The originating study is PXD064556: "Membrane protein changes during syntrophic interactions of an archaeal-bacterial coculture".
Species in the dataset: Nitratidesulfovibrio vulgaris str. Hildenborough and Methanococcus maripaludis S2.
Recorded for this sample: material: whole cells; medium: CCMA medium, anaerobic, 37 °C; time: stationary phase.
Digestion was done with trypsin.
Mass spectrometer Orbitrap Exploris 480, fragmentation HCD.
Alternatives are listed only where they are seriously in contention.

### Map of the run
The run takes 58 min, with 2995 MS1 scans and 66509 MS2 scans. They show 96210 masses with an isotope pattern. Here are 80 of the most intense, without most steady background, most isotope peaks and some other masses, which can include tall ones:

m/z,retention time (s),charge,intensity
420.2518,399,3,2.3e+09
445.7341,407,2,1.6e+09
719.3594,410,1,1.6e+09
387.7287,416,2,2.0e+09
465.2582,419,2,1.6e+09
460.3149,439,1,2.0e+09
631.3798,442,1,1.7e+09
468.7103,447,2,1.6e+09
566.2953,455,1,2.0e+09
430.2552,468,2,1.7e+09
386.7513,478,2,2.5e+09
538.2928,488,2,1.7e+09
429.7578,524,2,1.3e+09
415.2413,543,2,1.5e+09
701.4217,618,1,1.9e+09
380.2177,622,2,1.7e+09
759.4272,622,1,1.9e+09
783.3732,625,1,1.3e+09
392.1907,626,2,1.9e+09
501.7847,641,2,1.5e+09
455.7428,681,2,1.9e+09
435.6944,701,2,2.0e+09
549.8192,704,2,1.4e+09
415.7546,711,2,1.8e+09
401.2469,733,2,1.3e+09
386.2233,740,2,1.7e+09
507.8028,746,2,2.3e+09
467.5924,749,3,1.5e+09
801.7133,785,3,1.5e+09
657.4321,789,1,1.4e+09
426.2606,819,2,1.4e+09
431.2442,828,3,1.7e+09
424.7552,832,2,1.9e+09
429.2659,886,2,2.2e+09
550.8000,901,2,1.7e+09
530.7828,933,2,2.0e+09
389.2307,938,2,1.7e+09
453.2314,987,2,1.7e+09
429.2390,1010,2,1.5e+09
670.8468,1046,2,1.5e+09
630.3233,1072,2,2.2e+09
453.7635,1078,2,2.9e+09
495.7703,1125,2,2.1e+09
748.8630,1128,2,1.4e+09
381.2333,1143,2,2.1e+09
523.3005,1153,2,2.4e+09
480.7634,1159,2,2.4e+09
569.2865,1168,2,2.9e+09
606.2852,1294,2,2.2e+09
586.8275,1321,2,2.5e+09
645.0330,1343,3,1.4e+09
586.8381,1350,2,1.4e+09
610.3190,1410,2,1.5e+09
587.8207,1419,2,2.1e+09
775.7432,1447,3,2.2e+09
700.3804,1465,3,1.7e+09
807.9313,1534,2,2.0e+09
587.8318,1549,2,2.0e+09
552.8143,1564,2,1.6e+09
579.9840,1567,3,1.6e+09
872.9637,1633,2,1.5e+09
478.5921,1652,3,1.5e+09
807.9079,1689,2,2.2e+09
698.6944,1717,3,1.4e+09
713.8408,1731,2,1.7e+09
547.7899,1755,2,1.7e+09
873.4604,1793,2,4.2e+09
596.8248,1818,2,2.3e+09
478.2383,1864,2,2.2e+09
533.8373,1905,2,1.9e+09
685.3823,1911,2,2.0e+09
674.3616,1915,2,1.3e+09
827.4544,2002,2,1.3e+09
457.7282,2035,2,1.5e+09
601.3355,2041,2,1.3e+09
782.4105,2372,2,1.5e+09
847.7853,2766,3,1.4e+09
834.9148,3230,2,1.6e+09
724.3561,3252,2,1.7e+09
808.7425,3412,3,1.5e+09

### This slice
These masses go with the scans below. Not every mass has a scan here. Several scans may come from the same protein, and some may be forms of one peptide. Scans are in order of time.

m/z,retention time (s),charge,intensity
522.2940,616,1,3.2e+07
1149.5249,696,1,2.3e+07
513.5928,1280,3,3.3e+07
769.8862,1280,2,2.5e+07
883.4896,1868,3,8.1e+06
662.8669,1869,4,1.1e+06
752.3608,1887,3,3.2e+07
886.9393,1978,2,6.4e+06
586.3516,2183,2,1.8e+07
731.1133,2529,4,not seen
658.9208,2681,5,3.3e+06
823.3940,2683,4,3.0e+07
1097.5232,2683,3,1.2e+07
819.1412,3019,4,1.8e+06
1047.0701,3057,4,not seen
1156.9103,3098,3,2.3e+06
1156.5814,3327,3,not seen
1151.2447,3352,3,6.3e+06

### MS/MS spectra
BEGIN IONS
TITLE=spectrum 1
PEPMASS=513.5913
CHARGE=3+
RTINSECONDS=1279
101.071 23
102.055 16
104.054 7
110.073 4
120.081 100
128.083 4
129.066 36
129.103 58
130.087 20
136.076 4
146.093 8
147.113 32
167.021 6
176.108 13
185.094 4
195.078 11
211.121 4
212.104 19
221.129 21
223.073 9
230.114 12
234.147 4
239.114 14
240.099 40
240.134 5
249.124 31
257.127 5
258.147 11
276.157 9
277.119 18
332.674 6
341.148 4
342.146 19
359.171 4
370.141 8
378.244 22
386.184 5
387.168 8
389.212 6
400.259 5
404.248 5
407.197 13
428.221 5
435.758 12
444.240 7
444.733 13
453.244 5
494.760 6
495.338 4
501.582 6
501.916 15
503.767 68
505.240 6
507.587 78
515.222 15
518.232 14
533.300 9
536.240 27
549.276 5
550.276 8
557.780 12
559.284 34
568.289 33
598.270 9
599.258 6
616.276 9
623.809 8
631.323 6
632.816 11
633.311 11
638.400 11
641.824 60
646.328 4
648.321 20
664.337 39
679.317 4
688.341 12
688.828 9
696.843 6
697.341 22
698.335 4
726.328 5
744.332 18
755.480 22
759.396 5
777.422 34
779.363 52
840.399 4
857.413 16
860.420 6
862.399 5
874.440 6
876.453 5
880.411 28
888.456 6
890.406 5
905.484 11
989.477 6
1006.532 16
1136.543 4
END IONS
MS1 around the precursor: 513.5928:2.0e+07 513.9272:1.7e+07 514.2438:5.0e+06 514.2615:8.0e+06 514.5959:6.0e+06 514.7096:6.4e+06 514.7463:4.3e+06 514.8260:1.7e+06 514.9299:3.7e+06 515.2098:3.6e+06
Candidate: QQFETQLKEMEK (firm, 99%)
Protein: Prefoldin subunit beta (pfdB, Q6M0M5, Methanococcus maripaludis)
Ion assignments: 101.071 a1, 102.055 Imm-E, 104.054 Imm-M, 120.081 Imm-F, 129.103 y1-H2O, 130.087 y1-NH3, 147.113 y1, 212.104 internal TQ-H2O, 230.114 internal TQ, 239.114 b2-H2O, 240.099 b2-NH3, 249.124 internal FE-CO, 257.127 b2, 258.147 y2-H2O, 276.157 y2, 277.119 internal FE, 332.674 y5++, 386.184 b3-H2O, 387.168 b3-NH3, 389.212 y6++, 407.197 y3, 428.221 y10+++, 444.240 y7-H2O++, 444.733 y7-NH3++, 453.244 y7++, 494.760 y8-H2O++, 503.767 y8++, 507.587 parent-H2O+++, 515.222 b4-H2O, 518.232 y4-H2O, 536.240 y4, 557.780 b9-H2O++, 559.284 y9-H2O++, 568.289 y9++, 616.276 b5-H2O, 632.816 y10-H2O++, 633.311 y10-NH3++, 641.824 y10++, 646.328 y5-H2O, 664.337 y5, 696.843 y11-H2O++, 697.341 y11-NH3++, 744.332 b6-H2O, 777.422 y6, 857.413 b7-H2O, 888.456 y7-NH3, 905.484 y7, 1006.532 y8

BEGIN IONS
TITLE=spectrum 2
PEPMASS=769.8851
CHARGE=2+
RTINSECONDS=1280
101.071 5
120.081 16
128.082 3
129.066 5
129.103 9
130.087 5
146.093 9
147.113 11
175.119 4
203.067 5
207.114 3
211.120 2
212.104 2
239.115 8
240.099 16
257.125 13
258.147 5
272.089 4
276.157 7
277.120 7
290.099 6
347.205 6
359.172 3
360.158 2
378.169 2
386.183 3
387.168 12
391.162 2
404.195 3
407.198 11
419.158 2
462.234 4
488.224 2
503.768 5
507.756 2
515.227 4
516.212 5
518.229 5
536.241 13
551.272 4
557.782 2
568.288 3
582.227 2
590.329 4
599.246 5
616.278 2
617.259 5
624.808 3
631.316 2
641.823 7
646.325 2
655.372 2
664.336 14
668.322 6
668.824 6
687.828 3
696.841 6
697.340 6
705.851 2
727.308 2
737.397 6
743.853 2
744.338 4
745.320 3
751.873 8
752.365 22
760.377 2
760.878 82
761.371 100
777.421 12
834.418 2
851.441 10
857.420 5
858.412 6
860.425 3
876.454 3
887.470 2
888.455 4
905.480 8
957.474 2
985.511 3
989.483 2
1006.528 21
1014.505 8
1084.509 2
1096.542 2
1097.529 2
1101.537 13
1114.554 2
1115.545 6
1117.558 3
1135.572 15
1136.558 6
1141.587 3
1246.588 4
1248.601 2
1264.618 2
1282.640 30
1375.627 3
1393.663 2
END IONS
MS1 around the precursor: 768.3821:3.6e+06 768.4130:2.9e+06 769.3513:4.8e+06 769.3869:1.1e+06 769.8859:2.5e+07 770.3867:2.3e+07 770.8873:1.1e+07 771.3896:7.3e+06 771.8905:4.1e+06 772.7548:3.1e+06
The same neutral mass as scan 1, in a different charge state and at about the same time. The peaks in common include that scan's y4, y5, y6, y7, y8, y8++, y9++ and y10++.
Candidate: QQFETQLKEMEK (firm, 99%)
Protein: Prefoldin subunit beta (pfdB, Q6M0M5, Methanococcus maripaludis)
Ion assignments: 101.071 a1, 120.081 Imm-F, 129.103 y1-H2O, 130.087 y1-NH3, 147.113 y1, 239.115 b2-H2O, 240.099 b2-NH3, 257.125 b2, 258.147 y2-H2O, 276.157 y2, 277.120 internal FE, 360.158 internal FET-H2O, 378.169 internal FET, 386.183 b3-H2O, 387.168 b3-NH3, 404.195 b3, 407.198 y3, 503.768 y8++, 515.227 b4-H2O, 516.212 b4-NH3, 518.229 y4-H2O, 536.241 y4, 557.782 b9-H2O++, 568.288 y9++, 616.278 b5-H2O, 617.259 b5-NH3, 641.823 y10++, 646.325 y5-H2O, 664.336 y5, 687.828 b11-H2O++, 697.340 y11-NH3++, 705.851 y11++, 744.338 b6-H2O, 745.320 b6-NH3, 760.878 parent-H2O++, 761.371 parent-NH3++, 777.421 y6, 857.420 b7-H2O, 887.470 y7-H2O, 888.455 y7-NH3, 905.480 y7, 985.511 b8-H2O, 1006.528 y8, 1114.554 b9-H2O, 1115.545 b9-NH3, 1117.558 y9-H2O, 1135.572 y9, 1246.588 b10-NH3, 1282.640 y10, 1375.627 b11-NH3, 1393.663 y11-NH3
Likely interfering peptide: SDSFSYNFKDTAR [z=2] - 175.119 y1, 203.067 b2, 290.099 b3, 347.205 y3, 462.234 y4, 590.329 y5, 737.397 y6, 851.441 y7, 1014.505 y8, 1101.537 y9, 1248.601 y10

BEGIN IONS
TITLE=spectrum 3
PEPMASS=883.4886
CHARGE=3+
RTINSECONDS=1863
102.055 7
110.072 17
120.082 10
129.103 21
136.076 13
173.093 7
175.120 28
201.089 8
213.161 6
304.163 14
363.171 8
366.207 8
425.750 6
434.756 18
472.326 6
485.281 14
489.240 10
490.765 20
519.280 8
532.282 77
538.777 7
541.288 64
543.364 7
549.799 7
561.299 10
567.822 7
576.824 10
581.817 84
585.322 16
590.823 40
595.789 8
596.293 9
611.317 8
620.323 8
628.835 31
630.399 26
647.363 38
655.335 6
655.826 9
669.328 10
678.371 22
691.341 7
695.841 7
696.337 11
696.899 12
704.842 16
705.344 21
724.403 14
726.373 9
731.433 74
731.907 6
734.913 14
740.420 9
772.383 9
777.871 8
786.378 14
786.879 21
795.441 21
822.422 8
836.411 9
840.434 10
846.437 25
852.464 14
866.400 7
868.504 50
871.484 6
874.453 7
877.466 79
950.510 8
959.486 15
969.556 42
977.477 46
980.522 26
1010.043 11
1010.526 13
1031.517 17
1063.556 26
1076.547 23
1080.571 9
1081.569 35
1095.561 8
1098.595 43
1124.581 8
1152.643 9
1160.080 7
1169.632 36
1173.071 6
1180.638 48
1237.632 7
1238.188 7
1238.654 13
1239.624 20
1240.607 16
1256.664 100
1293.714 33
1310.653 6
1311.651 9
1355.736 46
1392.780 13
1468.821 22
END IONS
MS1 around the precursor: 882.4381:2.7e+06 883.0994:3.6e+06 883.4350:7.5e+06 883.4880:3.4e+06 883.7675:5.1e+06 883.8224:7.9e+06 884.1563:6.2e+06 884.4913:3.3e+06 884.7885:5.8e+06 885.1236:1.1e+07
Candidate: RPVEELAGQTVLVSAETHTSAALLR (firm, 99%)
Protein: Chorismate dehydratase (mqnA, Q727U6, Nitratidesulfovibrio vulgaris)
Ion assignments: 102.055 Imm-E, 110.072 Imm-H, 173.093 internal AE-CO, 175.120 y1, 201.089 internal AE, 213.161 internal VL, 425.750 y8-H2O++, 434.756 y8++, 472.326 y4, 485.281 y9++, 490.765 b9++, 532.282 b10-H2O++, 541.288 b10++, 543.364 y5, 549.799 y10++, 581.817 b11-H2O++, 585.322 y11++, 590.823 b11++, 611.317 b5, 620.323 y12-NH3++, 628.835 y12++, 630.399 y6, 647.363 b12++, 678.371 y13++, 696.899 b13++, 724.403 b6, 731.907 b14-NH3++, 734.913 y14++, 740.420 b14++, 795.441 b7, 852.464 b8, 868.504 y8, 950.510 b18-H2O++, 969.556 y9, 980.522 b9, 1010.043 b19++, 1063.556 b10-H2O, 1081.569 b10, 1098.595 y10, 1124.581 b22++, 1152.643 a11, 1169.632 y11, 1180.638 b11, 1238.654 y12-H2O, 1256.664 y12, 1293.714 b12, 1355.736 y13, 1392.780 b13, 1468.821 y14

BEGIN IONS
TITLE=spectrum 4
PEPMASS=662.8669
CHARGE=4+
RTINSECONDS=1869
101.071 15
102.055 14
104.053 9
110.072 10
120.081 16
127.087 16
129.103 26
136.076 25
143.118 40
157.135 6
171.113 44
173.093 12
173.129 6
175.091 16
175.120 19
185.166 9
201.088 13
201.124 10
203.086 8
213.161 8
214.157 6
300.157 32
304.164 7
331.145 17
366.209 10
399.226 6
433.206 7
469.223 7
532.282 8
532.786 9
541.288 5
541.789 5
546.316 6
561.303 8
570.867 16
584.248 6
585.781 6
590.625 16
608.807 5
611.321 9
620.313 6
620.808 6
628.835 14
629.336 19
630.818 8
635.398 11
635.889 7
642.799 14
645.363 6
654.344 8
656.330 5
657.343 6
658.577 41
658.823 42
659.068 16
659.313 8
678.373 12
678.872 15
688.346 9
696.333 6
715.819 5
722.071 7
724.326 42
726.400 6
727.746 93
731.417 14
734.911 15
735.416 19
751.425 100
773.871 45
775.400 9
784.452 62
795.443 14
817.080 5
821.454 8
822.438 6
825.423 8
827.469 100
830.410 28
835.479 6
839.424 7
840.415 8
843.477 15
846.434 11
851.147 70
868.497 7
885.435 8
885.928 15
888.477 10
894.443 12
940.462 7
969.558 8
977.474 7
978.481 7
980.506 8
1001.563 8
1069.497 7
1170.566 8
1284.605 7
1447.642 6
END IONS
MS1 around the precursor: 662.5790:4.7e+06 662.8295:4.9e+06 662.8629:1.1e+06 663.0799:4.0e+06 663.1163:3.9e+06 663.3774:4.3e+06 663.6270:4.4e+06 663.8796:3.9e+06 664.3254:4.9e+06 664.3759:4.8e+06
The same neutral mass as scan 3, at another charge and at about the same time. Shared peaks include that scan's b9, b10++, y1, y8, y9, y12++, y13++ and y14++.
Candidate: RPVEELAGQTVLVSAETHTSAALLR (good, 90%)
Protein: Chorismate dehydratase (mqnA, Q727U6, Nitratidesulfovibrio vulgaris)
Ion assignments: 101.071 Imm-Q, 102.055 Imm-E, 110.072 Imm-H, 175.120 y1, 532.282 b10-H2O++, 532.786 b10-H2O++ iso1, 541.288 b10++, 541.789 b10++ iso1, 611.321 b5, 620.313 y12-NH3++, 620.808 y12-NH3++ iso1, 628.835 y12++, 629.336 y12++ iso1, 678.373 y13++, 678.872 y13++ iso1, 726.400 y14-NH3++, 731.417 b14-H2O++, 734.911 y14++, 735.416 y14++ iso1, 784.452 y15++, 795.443 b7, 868.497 y8, 969.558 y9, 980.506 b9

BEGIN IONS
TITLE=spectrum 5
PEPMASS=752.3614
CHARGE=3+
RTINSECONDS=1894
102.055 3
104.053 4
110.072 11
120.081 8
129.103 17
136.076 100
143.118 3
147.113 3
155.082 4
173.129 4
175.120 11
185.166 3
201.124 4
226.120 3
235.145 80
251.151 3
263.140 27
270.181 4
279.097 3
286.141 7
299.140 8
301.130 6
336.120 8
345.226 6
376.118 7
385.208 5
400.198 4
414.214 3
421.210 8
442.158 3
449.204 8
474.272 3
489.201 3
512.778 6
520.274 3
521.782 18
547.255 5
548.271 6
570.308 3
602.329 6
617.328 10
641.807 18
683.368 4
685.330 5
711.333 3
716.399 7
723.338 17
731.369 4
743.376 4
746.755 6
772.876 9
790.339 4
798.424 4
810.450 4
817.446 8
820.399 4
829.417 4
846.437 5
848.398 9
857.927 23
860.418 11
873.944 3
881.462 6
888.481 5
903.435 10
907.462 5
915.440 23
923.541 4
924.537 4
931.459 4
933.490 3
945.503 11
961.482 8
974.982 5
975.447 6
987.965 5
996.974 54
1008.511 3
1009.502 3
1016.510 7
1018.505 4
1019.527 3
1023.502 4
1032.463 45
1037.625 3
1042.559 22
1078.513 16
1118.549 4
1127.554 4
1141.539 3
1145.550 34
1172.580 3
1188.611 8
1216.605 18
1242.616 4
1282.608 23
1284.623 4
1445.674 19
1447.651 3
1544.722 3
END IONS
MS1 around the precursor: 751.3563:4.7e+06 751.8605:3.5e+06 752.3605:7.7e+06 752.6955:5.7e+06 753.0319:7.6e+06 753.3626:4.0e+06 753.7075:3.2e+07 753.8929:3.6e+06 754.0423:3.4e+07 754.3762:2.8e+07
Candidate: VYYDGLVYHLGDEEQEGLR (firm, 99%)
Protein: Chorismate dehydratase (mqnA, Q727U6, Nitratidesulfovibrio vulgaris)
Ion assignments: 102.055 Imm-E, 110.072 Imm-H, 136.076 Imm-Y, 175.120 y1, 235.145 a2, 251.151 internal HL, 263.140 b2, 270.181 internal GLV, 279.097 internal YD, 286.141 internal DGL, 301.130 internal YH, 336.120 internal YDG, 345.226 y3, 385.208 internal DGLV, 400.198 internal VYH, 414.214 internal YHL, 449.204 internal YDGL, 474.272 y4, 602.329 y5, 641.807 y11++, 711.333 b6, 723.338 y12++, 731.369 y6, 772.876 y13++, 829.417 y14++, 857.927 y15++, 860.418 y7, 915.440 y16++, 975.447 y8, 987.965 y17-H2O++, 996.974 y17++, 1032.463 y9, 1078.513 y18++, 1145.550 y10, 1282.608 y11, 1445.674 y12

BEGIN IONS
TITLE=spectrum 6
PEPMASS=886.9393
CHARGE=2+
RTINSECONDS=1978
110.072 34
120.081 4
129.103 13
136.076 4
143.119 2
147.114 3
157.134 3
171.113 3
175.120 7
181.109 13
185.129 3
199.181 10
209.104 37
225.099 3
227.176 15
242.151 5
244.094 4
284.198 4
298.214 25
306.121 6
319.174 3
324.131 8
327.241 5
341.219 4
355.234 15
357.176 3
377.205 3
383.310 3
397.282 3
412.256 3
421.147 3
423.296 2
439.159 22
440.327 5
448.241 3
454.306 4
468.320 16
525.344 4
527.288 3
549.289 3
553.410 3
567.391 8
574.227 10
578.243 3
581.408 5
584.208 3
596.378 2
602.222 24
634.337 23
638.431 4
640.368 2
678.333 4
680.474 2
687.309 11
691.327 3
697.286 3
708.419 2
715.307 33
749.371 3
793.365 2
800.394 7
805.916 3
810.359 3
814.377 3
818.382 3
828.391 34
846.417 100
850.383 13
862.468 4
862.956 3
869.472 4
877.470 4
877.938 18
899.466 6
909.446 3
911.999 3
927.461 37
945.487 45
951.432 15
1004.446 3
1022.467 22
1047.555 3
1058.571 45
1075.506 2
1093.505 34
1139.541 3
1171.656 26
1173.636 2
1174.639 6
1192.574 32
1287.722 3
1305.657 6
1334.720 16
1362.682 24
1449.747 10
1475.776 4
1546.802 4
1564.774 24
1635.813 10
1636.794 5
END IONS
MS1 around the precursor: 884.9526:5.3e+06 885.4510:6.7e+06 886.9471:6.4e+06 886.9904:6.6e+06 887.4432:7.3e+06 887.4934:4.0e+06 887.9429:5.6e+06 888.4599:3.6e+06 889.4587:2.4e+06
Candidate: HADDYLLVPDMAIGSR (firm, 99%)
Protein: Chorismate dehydratase (mqnA, Q727U6, Nitratidesulfovibrio vulgaris)
Ion assignments: 110.072 Imm-H, 136.076 Imm-Y, 143.119 internal IG-CO, 157.134 internal AI-CO, 171.113 internal IG, 175.120 y1, 181.109 a2, 185.129 internal AI, 209.104 b2, 242.151 internal AIG, 306.121 b3-H2O, 319.174 y3, 324.131 b3, 421.147 b4-H2O, 423.296 internal LLVP, 439.159 b4, 574.227 a5, 584.208 b5-H2O, 602.222 b5, 634.337 y6, 687.309 a6, 715.307 b6, 749.371 y7, 800.394 a7, 828.391 b7, 846.417 y8, 877.938 parent-H2O++, 899.466 a8, 909.446 b8-H2O, 927.461 b8, 945.487 y9, 1058.571 y10, 1139.541 b10, 1171.656 y11, 1334.720 y12, 1449.747 y13, 1564.774 y14, 1635.813 y15
Likely interfering peptide: LIAIGIVAATGDETATEK [z=2] - 147.114 y1, 227.176 b2, 298.214 b3, 377.205 y3, 448.241 y4, 468.320 b5, 549.289 y5, 581.408 b6, 678.333 y6, 680.474 b7, 793.365 y7, 850.383 y8, 951.432 y9, 1022.467 y10, 1093.505 y11, 1192.574 y12, 1305.657 y13, 1362.682 y14, 1546.802 y16

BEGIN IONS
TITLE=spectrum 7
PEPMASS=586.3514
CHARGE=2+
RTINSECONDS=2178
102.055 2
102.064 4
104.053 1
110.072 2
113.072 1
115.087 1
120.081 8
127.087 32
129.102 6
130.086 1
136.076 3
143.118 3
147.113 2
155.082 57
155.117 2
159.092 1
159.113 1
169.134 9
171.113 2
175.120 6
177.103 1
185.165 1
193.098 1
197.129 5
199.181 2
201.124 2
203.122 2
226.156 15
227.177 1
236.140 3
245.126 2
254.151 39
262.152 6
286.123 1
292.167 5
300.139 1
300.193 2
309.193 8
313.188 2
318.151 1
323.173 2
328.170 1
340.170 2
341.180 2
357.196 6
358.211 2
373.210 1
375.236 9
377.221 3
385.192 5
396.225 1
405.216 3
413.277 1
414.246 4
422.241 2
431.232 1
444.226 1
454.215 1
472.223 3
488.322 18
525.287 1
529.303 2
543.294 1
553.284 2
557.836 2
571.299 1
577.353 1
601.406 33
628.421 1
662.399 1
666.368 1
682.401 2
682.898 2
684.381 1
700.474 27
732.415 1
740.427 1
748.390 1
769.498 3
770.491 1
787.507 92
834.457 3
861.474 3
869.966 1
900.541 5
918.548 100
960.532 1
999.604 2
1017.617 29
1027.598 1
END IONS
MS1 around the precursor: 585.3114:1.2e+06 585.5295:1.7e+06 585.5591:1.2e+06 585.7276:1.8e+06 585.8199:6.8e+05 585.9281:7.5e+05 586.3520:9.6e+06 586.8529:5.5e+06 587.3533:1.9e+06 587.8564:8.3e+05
Candidate: GPVMSVLLLSR (firm, 99%)
Protein: Chorismate dehydratase (mqnA, Q727U6, Nitratidesulfovibrio vulgaris)
Ion assignments: 104.053 Imm-M, 127.087 a2, 155.082 b2, 169.134 internal PV-CO, 175.120 y1, 197.129 internal PV, 199.181 internal LL-CO, 201.124 internal LS, 226.156 a3, 227.177 internal LL, 236.140 b3-H2O, 245.126 y2-NH3, 254.151 b3, 262.152 y2, 300.139 internal VMS-H2O, 300.193 internal SVL, 318.151 internal VMS, 328.170 internal PVM, 357.196 a4, 358.211 y3-NH3, 375.236 y3, 385.192 b4, 413.277 internal SVLL, 431.232 internal MSVL, 444.226 a5, 454.215 b5-H2O, 472.223 b5, 488.322 y4, 553.284 b6-H2O, 557.836 y10++, 601.406 y5, 666.368 b7-H2O, 684.381 b7, 700.474 y6, 769.498 y7-H2O, 787.507 y7, 900.541 y8-H2O, 918.548 y8, 999.604 y9-H2O, 1017.617 y9

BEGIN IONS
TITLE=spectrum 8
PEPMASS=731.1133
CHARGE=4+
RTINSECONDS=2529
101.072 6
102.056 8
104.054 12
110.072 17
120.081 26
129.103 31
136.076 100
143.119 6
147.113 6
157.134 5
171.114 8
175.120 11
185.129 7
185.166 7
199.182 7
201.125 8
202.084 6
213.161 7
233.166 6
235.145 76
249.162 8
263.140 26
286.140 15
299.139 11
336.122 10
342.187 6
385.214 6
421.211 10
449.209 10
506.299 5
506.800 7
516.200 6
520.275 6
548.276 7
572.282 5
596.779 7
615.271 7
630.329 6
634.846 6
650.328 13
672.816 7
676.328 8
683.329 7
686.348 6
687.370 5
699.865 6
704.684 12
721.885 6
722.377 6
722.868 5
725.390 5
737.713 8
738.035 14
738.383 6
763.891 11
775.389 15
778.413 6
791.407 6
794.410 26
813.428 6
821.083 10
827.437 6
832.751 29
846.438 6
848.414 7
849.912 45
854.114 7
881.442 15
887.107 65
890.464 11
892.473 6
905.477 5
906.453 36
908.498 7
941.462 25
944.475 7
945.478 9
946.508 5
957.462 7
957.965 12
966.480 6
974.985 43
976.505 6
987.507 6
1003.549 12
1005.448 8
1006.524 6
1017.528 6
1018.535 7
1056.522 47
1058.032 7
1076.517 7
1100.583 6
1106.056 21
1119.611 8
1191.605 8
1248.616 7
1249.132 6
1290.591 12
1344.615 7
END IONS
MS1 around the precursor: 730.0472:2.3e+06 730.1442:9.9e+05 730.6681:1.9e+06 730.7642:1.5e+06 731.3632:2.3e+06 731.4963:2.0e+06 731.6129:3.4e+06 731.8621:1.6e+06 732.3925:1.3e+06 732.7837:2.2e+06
Relative to scan 5, this peptide measures about 666.36 Da heavier. Shared peaks include that scan's b2 and y1. Shifted by that mass, divided by the ion's charge: that scan's y11++ to 974.985 (y16++ here), y12++ to 1056.522 (y17++ here), y13++ to 1106.056 (y18++ here), y16++ to 1248.616 (y21++ here).
Candidate: VYYDGLVYHLGDEEQEGLRLFYSR (firm, 99%)
Protein: Chorismate dehydratase (mqnA, Q727U6, Nitratidesulfovibrio vulgaris)
Ion assignments: 101.072 Imm-Q, 102.056 Imm-E, 110.072 Imm-H, 120.081 Imm-F, 136.076 Imm-Y, 143.119 internal GL-CO, 171.114 internal GL, 175.120 y1, 185.166 internal LV-CO, 213.161 internal LV, 235.145 a2, 263.140 b2, 286.140 internal DGL, 336.122 internal YDG, 385.214 internal DGLV, 449.209 internal YDGL, 506.299 y8++, 516.200 internal EEQE, 572.282 y4, 634.846 y10++, 650.328 y16+++, 704.684 y17+++, 737.713 y18+++, 763.891 y12++, 794.410 y20+++, 832.751 y21+++, 849.912 y14++, 887.107 y22+++, 906.453 y15++, 941.462 y23+++, 966.480 y16-NH3++, 974.985 y16++, 1056.522 y17++, 1106.056 y18++, 1248.616 y21++

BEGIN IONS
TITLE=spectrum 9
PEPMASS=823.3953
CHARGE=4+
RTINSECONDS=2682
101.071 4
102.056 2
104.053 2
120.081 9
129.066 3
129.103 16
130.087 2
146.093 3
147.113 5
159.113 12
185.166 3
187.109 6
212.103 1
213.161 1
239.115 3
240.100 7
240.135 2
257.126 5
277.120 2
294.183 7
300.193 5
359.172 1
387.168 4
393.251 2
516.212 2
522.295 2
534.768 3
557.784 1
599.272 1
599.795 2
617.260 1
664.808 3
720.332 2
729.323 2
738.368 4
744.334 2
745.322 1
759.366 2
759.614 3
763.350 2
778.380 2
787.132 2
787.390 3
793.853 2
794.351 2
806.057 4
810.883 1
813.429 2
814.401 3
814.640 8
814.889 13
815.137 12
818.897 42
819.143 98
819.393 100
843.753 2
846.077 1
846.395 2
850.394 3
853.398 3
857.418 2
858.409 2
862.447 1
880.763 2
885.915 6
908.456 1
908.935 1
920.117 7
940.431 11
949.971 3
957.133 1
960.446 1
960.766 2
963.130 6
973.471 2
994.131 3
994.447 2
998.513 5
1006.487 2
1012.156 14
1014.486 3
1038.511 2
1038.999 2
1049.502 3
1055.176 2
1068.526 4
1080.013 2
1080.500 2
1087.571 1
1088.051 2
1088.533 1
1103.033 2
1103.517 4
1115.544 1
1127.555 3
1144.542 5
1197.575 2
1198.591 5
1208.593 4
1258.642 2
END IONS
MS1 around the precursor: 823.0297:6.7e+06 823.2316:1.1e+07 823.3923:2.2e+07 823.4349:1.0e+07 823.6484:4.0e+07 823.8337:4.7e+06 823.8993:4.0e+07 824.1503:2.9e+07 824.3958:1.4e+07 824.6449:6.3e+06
Relative to scan 1, this peptide measures about 1751.80 Da heavier. Recurring here: scan 1's b2 and y1. Shifted by that mass, divided by the ion's charge: scan 1's y10+++ to 1012.156 (y25+++ here).
Candidate: QQFETQLKEMEKAIEEMEKSDSEEVFK (firm, 99%)
Protein: Prefoldin subunit beta (pfdB, Q6M0M5, Methanococcus maripaludis)
Ion assignments: 101.071 a1, 102.056 Imm-E, 104.053 Imm-M, 120.081 Imm-F, 129.103 y1-H2O, 130.087 y1-NH3, 147.113 y1, 239.115 b2-H2O, 240.100 b2-NH3, 257.126 b2, 277.120 internal FE, 294.183 y2, 387.168 b3-NH3, 393.251 y3, 516.212 b4-NH3, 522.295 y4, 534.768 y9++, 557.784 b9-H2O++, 617.260 b5-NH3, 664.808 y11++, 720.332 y18+++, 729.323 y12++, 738.368 y6, 744.334 b6-H2O, 745.322 b6-NH3, 759.366 y25++++, 759.614 y25++++ iso1, 763.350 y19+++, 787.390 b13-H2O++, 793.853 y13++, 794.351 y13++ iso1, 806.057 y20+++, 818.897 parent-H2O++++, 819.143 parent-NH3++++, 819.393 parent-NH3++++ iso1, 843.753 y21+++, 850.394 y14++, 853.398 y7, 857.418 b7-H2O, 858.409 b7-NH3, 885.915 y15++, 908.456 b15-H2O++, 908.935 b15-NH3++, 920.117 y23+++, 940.431 y8, 949.971 y16++, 963.130 y24+++, 973.471 b16-NH3++, 1012.156 y25+++, 1014.486 y17++, 1038.511 b17-H2O++, 1038.999 b17-NH3++, 1068.526 y9, 1080.013 y18++, 1103.033 b18-H2O++, 1103.517 b18-NH3++, 1115.544 b9-NH3, 1144.542 y19++, 1197.575 y10
Likely interfering peptide: SVIVPLDHGVSVGPIDGLVDMRDTVNQVAEGGADAVLMHK [z=5] - 187.109 b2, 300.193 b3, 813.429 y7, 998.513 y10, 1127.555 y11, 1198.591 y12

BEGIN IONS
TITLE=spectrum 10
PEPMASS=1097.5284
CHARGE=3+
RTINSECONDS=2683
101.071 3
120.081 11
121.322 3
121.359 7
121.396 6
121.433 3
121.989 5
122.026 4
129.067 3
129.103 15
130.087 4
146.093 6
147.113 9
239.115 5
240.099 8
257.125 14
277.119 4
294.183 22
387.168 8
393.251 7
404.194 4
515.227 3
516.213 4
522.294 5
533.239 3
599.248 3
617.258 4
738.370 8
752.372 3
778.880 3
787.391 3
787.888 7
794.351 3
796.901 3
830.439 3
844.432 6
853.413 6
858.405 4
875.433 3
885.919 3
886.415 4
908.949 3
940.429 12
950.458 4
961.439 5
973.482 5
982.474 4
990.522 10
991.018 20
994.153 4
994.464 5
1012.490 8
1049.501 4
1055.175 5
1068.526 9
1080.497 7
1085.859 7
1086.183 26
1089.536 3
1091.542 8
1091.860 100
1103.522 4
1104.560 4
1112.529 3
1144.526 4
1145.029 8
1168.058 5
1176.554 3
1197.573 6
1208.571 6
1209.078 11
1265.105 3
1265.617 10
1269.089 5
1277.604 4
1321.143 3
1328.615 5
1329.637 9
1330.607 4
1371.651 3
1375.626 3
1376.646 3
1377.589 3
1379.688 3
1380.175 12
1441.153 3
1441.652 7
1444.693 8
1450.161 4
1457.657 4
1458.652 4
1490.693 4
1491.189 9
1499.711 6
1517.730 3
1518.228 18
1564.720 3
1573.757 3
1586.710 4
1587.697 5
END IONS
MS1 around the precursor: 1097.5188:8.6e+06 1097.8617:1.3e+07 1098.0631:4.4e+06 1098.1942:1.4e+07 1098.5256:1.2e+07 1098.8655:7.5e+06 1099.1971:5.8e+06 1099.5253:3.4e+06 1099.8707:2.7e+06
Same neutral mass as scan 9, at another charge and at about the same time. The peaks in common include that scan's y3, y4, y6, y8, y9, y10, y15++ and y19++.
Candidate: QQFETQLKEMEKAIEEMEKSDSEEVFK (firm, 99%)
Protein: Prefoldin subunit beta (pfdB, Q6M0M5, Methanococcus maripaludis)
Ion assignments: 101.071 a1, 120.081 Imm-F, 129.103 y1-H2O, 130.087 y1-NH3, 147.113 y1, 239.115 b2-H2O, 240.099 b2-NH3, 257.125 b2, 277.119 internal FE, 294.183 y2, 387.168 b3-NH3, 393.251 y3, 404.194 b3, 515.227 b4-H2O, 516.213 b4-NH3, 522.294 y4, 533.239 b4, 617.258 b5-NH3, 738.370 y6, 752.372 b12-NH3++, 787.391 b13-H2O++, 787.888 b13-NH3++, 844.432 b14-NH3++, 858.405 b7-NH3, 875.433 b7, 885.919 y15++, 886.415 y15++ iso1, 908.949 b15-NH3++, 940.429 y8, 973.482 b16-NH3++, 1068.526 y9, 1091.860 parent-NH3+++, 1103.522 b18-NH3++, 1144.526 y19++, 1145.029 y19++ iso1, 1197.573 y10, 1208.571 y20++, 1209.078 y20++ iso1, 1265.105 y21++, 1328.615 y11, 1375.626 b11-NH3, 1441.153 b24-NH3++, 1441.652 b24-NH3++ iso1, 1457.657 y12, 1458.652 y12 iso1, 1490.693 b25-NH3++, 1491.189 b25-NH3++ iso1, 1517.730 y25++, 1573.757 b13-H2O, 1586.710 y13

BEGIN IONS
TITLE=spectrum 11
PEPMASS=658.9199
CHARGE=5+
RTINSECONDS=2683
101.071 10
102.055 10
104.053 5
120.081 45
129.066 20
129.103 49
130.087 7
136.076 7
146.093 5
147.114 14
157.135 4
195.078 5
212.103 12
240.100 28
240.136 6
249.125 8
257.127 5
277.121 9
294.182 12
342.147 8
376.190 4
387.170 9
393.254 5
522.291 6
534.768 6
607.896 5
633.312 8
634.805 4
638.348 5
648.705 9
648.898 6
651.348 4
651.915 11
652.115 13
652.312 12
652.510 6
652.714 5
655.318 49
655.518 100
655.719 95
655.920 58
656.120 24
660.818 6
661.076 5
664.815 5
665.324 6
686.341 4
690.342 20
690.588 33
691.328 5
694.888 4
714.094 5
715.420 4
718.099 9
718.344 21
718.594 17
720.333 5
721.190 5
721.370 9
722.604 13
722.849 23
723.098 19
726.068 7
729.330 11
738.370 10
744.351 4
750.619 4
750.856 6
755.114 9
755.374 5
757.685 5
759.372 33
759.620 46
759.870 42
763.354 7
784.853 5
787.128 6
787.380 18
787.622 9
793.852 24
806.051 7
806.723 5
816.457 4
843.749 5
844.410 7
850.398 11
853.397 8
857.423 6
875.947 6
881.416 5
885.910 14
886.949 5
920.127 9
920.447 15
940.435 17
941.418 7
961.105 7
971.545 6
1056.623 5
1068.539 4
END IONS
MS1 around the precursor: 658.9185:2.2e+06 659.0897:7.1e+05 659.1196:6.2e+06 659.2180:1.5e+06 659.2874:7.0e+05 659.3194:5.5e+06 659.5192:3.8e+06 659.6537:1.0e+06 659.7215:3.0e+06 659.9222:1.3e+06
Same neutral mass as scan 10, in a different charge state and at about the same time. Recurring here: scan 10's y1, y2, y3, y4, y6, y8, y9 and y15++.
Candidate: QQFETQLKEMEKAIEEMEKSDSEEVFK (firm, 99%)
Protein: Prefoldin subunit beta (pfdB, Q6M0M5, Methanococcus maripaludis)
Ion assignments: 101.071 a1, 102.055 Imm-E, 104.053 Imm-M, 120.081 Imm-F, 129.103 y1-H2O, 130.087 y1-NH3, 147.114 y1, 240.100 b2-NH3, 257.127 b2, 294.182 y2, 376.190 internal EVF, 387.170 b3-NH3, 393.254 y3, 522.291 y4, 534.768 y9++, 633.312 y26^5, 651.348 y5, 655.318 parent-H2O^5, 655.518 parent-NH3^5, 655.719 parent-NH3^5 iso1, 655.920 parent-NH3^5 iso2, 656.120 parent-NH3^5 iso3, 664.815 y11++, 720.333 y18+++, 729.330 y12++, 738.370 y6, 744.351 b6-H2O, 763.354 y19+++, 784.853 y13-H2O++, 787.380 b13-H2O++, 793.852 y13++, 806.051 y20+++, 843.749 y21+++, 844.410 b14-NH3++, 850.398 y14++, 853.397 y7, 857.423 b7-H2O, 885.910 y15++, 920.127 y23+++, 940.435 y8, 1068.539 y9

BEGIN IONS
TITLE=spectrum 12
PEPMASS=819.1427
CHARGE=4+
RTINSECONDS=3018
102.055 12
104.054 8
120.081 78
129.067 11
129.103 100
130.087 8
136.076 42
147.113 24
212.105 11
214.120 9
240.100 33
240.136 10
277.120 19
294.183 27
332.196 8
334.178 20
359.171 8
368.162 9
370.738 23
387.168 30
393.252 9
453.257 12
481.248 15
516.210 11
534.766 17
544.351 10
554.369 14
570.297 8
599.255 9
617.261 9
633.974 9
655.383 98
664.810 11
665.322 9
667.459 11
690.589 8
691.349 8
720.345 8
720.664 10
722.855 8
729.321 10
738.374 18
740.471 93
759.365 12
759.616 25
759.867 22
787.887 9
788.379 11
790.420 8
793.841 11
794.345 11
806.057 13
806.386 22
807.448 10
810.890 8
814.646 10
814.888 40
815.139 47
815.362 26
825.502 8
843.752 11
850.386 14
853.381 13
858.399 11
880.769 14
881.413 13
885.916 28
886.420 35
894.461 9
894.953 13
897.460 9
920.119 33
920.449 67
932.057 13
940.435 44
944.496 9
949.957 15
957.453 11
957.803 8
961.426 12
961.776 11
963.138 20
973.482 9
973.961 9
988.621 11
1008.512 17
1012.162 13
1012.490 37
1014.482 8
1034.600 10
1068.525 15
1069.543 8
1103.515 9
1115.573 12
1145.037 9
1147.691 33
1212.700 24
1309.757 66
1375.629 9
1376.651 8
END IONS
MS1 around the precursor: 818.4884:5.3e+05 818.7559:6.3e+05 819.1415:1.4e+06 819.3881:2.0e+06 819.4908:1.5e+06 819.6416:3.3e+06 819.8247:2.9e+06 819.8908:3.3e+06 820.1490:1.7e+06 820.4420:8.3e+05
Relative to scan 9, this peptide measures about 17.01 Da lighter. Recurring here: that scan's y17++, y18+++, y20+++, y21+++, y23+++, y24+++, y25+++ and y25++++.
Candidate: [Gln->pyro-Glu]-QQFETQLKEMEKAIEEMEKSDSEEVFK (firm, 99%)
Protein: Prefoldin subunit beta (pfdB, Q6M0M5, Methanococcus maripaludis)
Ion assignments: 102.055 Imm-E, 104.054 Imm-M, 120.081 Imm-F, 129.103 y1-H2O, 130.087 y1-NH3, 147.113 y1, 212.105 a2, 240.100 b2, 294.183 y2, 359.171 a3, 387.168 b3, 393.252 y3, 516.210 b4, 534.766 y9++, 599.255 b5-H2O, 617.261 b5, 664.810 y11++, 720.345 y18+++, 729.321 y12++, 738.374 y6, 759.365 y25++++, 759.616 y25++++ iso1, 759.867 y25++++ iso2, 787.887 b13++, 793.841 y13++, 794.345 y13++ iso1, 806.057 y20+++, 806.386 y20+++ iso1, 814.646 parent-H2O++++, 814.888 parent-NH3++++, 815.139 parent-NH3++++ iso1, 843.752 y21+++, 850.386 y14++, 858.399 b7, 885.916 y15++, 886.420 y22+++, 920.119 y23+++, 920.449 y23+++ iso1, 940.435 y8, 949.957 y16++, 963.138 y24+++, 973.482 b16++, 1012.162 y25+++, 1012.490 y25+++ iso1, 1014.482 y17++, 1068.525 y9, 1103.515 b18++, 1375.629 b11, 1376.651 b23++
Likely interfering peptide: IGYFLNVVKLPPDFIPVLVGQK [z=3] - 332.196 y3, 334.178 b3, 481.248 b4, 544.351 y5, 740.471 y7, 807.448 b7, 1147.691 b10, 1212.700 y11, 1309.757 y12

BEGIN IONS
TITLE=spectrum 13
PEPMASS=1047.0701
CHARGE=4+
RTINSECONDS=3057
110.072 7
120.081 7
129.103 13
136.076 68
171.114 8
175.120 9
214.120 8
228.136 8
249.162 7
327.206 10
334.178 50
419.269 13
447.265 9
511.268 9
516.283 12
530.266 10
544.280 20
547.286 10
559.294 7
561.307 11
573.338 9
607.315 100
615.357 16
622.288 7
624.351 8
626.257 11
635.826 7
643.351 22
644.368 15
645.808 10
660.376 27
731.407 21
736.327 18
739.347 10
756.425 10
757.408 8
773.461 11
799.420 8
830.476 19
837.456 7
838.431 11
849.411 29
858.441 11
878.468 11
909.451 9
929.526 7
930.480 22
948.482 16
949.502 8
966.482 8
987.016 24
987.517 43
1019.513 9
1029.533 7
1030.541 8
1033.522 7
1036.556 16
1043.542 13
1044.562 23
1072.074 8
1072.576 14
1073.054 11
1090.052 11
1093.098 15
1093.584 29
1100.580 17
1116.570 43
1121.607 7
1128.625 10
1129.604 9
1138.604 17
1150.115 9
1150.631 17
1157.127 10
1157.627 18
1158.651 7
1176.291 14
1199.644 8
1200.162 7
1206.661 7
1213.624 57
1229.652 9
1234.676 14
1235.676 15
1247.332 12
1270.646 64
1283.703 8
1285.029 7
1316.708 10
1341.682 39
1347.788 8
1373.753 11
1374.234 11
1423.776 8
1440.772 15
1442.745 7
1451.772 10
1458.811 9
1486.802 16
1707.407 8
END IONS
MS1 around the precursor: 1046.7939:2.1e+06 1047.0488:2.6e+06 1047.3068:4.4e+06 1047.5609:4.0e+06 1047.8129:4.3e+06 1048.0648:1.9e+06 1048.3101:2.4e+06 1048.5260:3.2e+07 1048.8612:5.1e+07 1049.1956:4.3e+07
Candidate: IGYLNVLPIYHPLETGIIPHEFDIVAGPPAVLNNMMAR (good, 90%)
Protein: Chorismate dehydratase (mqnA, Q727U6, Nitratidesulfovibrio vulgaris)
Ion assignments: 110.072 Imm-H, 120.081 Imm-F, 136.076 Imm-Y, 171.114 b2, 175.120 y1, 214.120 internal NV, 228.136 internal LN, 327.206 internal LNV, 334.178 b3, 419.269 a4, 447.265 b4, 511.268 internal PIYH, 544.280 b5-NH3, 561.307 b5, 607.315 y11++, 622.288 y5, 626.257 internal PHEFD, 635.826 y12++, 643.351 b6-NH3, 660.376 b6, 736.327 y6, 739.347 internal PHEFDI, 756.425 b7-NH3, 773.461 b7, 849.411 y7, 948.482 y8, 1019.513 y9, 1090.052 y20++, 1116.570 y10, 1150.631 b32+++, 1213.624 y11, 1270.646 y12, 1316.708 b23++, 1341.682 y13, 1442.745 y27-H2O++, 1451.772 y27++, 1486.802 b27++

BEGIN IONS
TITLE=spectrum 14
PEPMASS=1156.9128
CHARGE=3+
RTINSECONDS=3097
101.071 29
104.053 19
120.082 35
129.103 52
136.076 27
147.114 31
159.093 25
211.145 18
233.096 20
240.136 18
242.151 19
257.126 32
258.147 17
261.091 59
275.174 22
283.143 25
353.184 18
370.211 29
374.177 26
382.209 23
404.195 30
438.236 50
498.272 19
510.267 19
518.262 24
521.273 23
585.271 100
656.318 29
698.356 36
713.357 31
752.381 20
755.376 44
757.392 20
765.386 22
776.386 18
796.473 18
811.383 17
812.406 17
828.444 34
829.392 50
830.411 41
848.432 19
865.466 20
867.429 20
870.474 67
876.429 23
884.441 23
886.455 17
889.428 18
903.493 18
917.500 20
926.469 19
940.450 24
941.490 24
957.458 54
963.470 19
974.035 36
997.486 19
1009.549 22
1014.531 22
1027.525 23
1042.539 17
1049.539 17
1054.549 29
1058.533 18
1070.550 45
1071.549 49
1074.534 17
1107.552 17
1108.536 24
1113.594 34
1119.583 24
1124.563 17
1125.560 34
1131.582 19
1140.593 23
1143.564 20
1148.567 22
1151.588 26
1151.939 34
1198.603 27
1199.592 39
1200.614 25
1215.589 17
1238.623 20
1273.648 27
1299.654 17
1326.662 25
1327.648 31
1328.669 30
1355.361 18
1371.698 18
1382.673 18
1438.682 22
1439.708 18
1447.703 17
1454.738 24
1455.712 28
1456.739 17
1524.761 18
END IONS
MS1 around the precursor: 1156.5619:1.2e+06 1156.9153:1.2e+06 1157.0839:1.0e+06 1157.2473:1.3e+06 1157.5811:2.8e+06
Candidate: MELPANVQNQLMQFQQLQQQLQMIM[Oxidation]YQK at M+1 (good, 85%) or MELPANVQNQLMQFQQLQQQ[Deamidated]LQMIM[Oxidation]YQK (speculative, 5%)
Protein: Prefoldin subunit beta (pfdB, Q6M0M5, Methanococcus maripaludis)
Ion assignments (best match): 101.071 Imm-Q, 104.053 Imm-M, 120.082 Imm-F, 129.103 y1-H2O, 136.076 Imm-Y, 147.114 y1, 233.096 a2, 258.147 y2-NH3, 261.091 b2, 275.174 y2, 283.143 internal PAN, 370.211 internal QQL, 374.177 b3, 382.209 internal PANV, 404.195 internal QFQ, 438.236 y3, 498.272 internal QQLQ, 510.267 internal PANVQ, 521.273 y4-CH4SO, 585.271 y4, 656.318 b6, 698.356 y5, 755.376 b7, 829.392 y6, 848.432 y13++, 940.450 y7-NH3, 957.458 y7, 997.486 b9, 1070.550 y8, 1071.549 y8 iso1, 1107.552 b10-H2O, 1108.536 b10-NH3, 1125.560 b10, 1198.603 y9, 1238.623 b11, 1326.662 y10, 1454.738 y11

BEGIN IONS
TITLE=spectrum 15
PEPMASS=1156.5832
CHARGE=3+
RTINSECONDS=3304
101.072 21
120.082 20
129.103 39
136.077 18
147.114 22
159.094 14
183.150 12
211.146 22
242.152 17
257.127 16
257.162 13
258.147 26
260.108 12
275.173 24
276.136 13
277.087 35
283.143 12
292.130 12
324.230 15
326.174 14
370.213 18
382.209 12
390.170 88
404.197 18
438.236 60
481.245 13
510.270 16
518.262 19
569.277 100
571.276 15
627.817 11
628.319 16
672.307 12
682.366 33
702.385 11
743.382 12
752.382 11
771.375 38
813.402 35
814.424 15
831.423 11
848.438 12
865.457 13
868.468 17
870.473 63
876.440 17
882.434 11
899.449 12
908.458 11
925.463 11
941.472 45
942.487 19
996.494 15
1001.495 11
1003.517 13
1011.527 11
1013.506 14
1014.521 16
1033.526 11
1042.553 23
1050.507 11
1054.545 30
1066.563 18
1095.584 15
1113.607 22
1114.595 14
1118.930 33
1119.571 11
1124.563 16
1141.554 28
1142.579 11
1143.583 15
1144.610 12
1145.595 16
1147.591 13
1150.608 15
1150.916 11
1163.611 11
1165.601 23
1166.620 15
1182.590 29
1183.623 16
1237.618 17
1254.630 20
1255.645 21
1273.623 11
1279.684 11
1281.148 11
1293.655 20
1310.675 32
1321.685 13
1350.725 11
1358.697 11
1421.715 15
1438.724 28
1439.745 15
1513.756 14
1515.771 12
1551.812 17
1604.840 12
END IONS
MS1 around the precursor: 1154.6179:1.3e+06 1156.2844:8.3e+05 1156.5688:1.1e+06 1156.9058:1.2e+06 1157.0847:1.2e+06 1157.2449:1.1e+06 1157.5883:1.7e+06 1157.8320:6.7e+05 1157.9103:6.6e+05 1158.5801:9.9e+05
Candidate: M[Oxidation]ELPANVQNQLMQFQQLQQQLQMIMYQK (firm, 99%)
Protein: Prefoldin subunit beta (pfdB, Q6M0M5, Methanococcus maripaludis)
Ion assignments: 101.072 Imm-Q, 120.082 Imm-F, 129.103 y1-H2O, 136.077 Imm-Y, 147.114 y1, 257.162 y2-H2O, 258.147 y2-NH3, 275.173 y2, 277.087 b2, 283.143 internal PAN, 326.174 b3-CH4SO, 370.213 internal QQL, 382.209 internal PANV, 390.170 b3, 404.197 internal QFQ, 438.236 y3, 510.270 internal PANVQ, 569.277 y4, 672.307 b6, 682.366 y5, 743.382 a7, 771.375 b7, 813.402 y6, 899.449 b8, 941.472 y7, 1033.526 y16-NH3++, 1054.545 y8, 1141.554 b10, 1150.916 parent-NH3+++, 1165.601 y9-NH3, 1182.590 y9, 1254.630 b11, 1255.645 b11 iso1, 1293.655 y10-NH3, 1310.675 y10, 1421.715 y11-NH3, 1438.724 y11, 1551.812 y12

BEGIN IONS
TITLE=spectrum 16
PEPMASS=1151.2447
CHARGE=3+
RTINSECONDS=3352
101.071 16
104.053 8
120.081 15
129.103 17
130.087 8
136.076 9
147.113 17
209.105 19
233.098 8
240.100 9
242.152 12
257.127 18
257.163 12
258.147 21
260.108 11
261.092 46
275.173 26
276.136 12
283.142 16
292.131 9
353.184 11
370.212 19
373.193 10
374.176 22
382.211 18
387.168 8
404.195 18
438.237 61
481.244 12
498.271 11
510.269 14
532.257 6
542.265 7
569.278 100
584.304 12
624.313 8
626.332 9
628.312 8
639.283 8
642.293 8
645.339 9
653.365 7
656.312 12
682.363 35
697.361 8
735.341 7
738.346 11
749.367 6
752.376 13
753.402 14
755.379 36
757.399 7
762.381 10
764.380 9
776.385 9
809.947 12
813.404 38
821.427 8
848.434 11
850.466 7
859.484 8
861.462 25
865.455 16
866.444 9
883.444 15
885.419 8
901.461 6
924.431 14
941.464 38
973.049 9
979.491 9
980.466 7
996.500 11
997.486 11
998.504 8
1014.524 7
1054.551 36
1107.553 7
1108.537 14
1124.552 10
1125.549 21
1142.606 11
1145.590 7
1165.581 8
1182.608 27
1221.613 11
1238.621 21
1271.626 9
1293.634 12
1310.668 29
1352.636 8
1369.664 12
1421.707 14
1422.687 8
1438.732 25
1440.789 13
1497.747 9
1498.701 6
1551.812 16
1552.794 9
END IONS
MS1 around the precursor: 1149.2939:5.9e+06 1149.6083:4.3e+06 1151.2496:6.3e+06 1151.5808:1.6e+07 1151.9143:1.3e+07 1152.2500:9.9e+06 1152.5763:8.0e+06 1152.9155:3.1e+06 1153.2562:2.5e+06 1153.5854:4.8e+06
Compared with scan 15, this peptide measures about 16.02 Da lighter. Recurring here: scan 15's y5, y6, y7, y8, y9, y10, y11 and y12. Moved by the same mass: scan 15's b8 to 883.444, b10 to 1125.549, b11 to 1238.621.
Candidate: MELPANVQNQLMQFQQLQQQLQMIMYQK (firm, 99%)
Protein: Prefoldin subunit beta (pfdB, Q6M0M5, Methanococcus maripaludis)
Ion assignments: 101.071 Imm-Q, 104.053 Imm-M, 120.081 Imm-F, 129.103 y1-H2O, 130.087 y1-NH3, 136.076 Imm-Y, 147.113 y1, 233.098 a2, 242.152 internal QL, 257.127 internal QQ, 257.163 y2-H2O, 258.147 y2-NH3, 260.108 internal MQ, 261.092 b2, 275.173 y2, 276.136 internal QF, 283.142 internal PAN, 292.131 internal YQ, 370.212 internal QQL, 373.193 internal QLM, 374.176 b3, 382.211 internal PANV, 404.195 internal QFQ, 438.237 y3, 498.271 internal QQLQ, 510.269 internal PANVQ, 532.257 internal QFQQ, 542.265 b5, 569.278 y4, 624.313 internal PANVQN, 628.312 a6, 639.283 b6-NH3, 656.312 b6, 682.363 y5, 738.346 b7-NH3, 755.379 b7, 813.404 y6, 883.444 b8, 924.431 y7-NH3, 941.464 y7, 997.486 b9, 1054.551 y8, 1107.553 y17++, 1125.549 b10, 1165.581 y9-NH3, 1182.608 y9, 1238.621 b11, 1293.634 y10-NH3, 1310.668 y10, 1352.636 b12-NH3, 1369.664 b12, 1421.707 y11-NH3, 1438.732 y11, 1551.812 y12

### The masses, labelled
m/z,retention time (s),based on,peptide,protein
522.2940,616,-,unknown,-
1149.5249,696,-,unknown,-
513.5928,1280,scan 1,QQFETQLKEMEK,pfdB
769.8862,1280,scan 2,QQFETQLKEMEK,pfdB
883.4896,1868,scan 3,RPVEELAGQTVLVSAETHTSAALLR,mqnA
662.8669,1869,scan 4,RPVEELAGQTVLVSAETHTSAALLR,mqnA
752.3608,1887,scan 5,VYYDGLVYHLGDEEQEGLR,mqnA
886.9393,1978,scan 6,HADDYLLVPDMAIGSR,mqnA
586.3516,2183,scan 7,GPVMSVLLLSR,mqnA
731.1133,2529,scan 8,VYYDGLVYHLGDEEQEGLRLFYSR,mqnA
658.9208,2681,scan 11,QQFETQLKEMEKAIEEMEKSDSEEVFK,pfdB
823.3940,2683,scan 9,QQFETQLKEMEKAIEEMEKSDSEEVFK,pfdB
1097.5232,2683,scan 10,QQFETQLKEMEKAIEEMEKSDSEEVFK,pfdB
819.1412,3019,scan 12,[Gln->pyro-Glu]-QQFETQLKEMEKAIEEMEKSDSEEVFK,pfdB
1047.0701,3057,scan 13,IGYLNVLPIYHPLETGIIPHEFDIVAGPPAVLNNMMAR,mqnA
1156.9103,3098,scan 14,MELPANVQNQLMQFQQLQQQLQMIM[Oxidation]YQK at M+1,pfdB
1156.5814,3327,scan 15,M[Oxidation]ELPANVQNQLMQFQQLQQQLQMIMYQK,pfdB
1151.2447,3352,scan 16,MELPANVQNQLMQFQQLQQQLQMIMYQK,pfdB

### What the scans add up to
- Scans 1, 2, 9, 10, 11, 12, 14, 15 and 16: 3 peptides of Prefoldin subunit beta (pfdB, Q6M0M5, Methanococcus maripaludis). These scans cover residues 1-55 of its 113 residues.
- Scans 3, 4, 5, 6, 7, 8 and 13: 6 peptides of Chorismate dehydratase (mqnA, Q727U6, Nitratidesulfovibrio vulgaris). These scans cover residues 14-51, 67-118 and 239-262 of its 280 residues.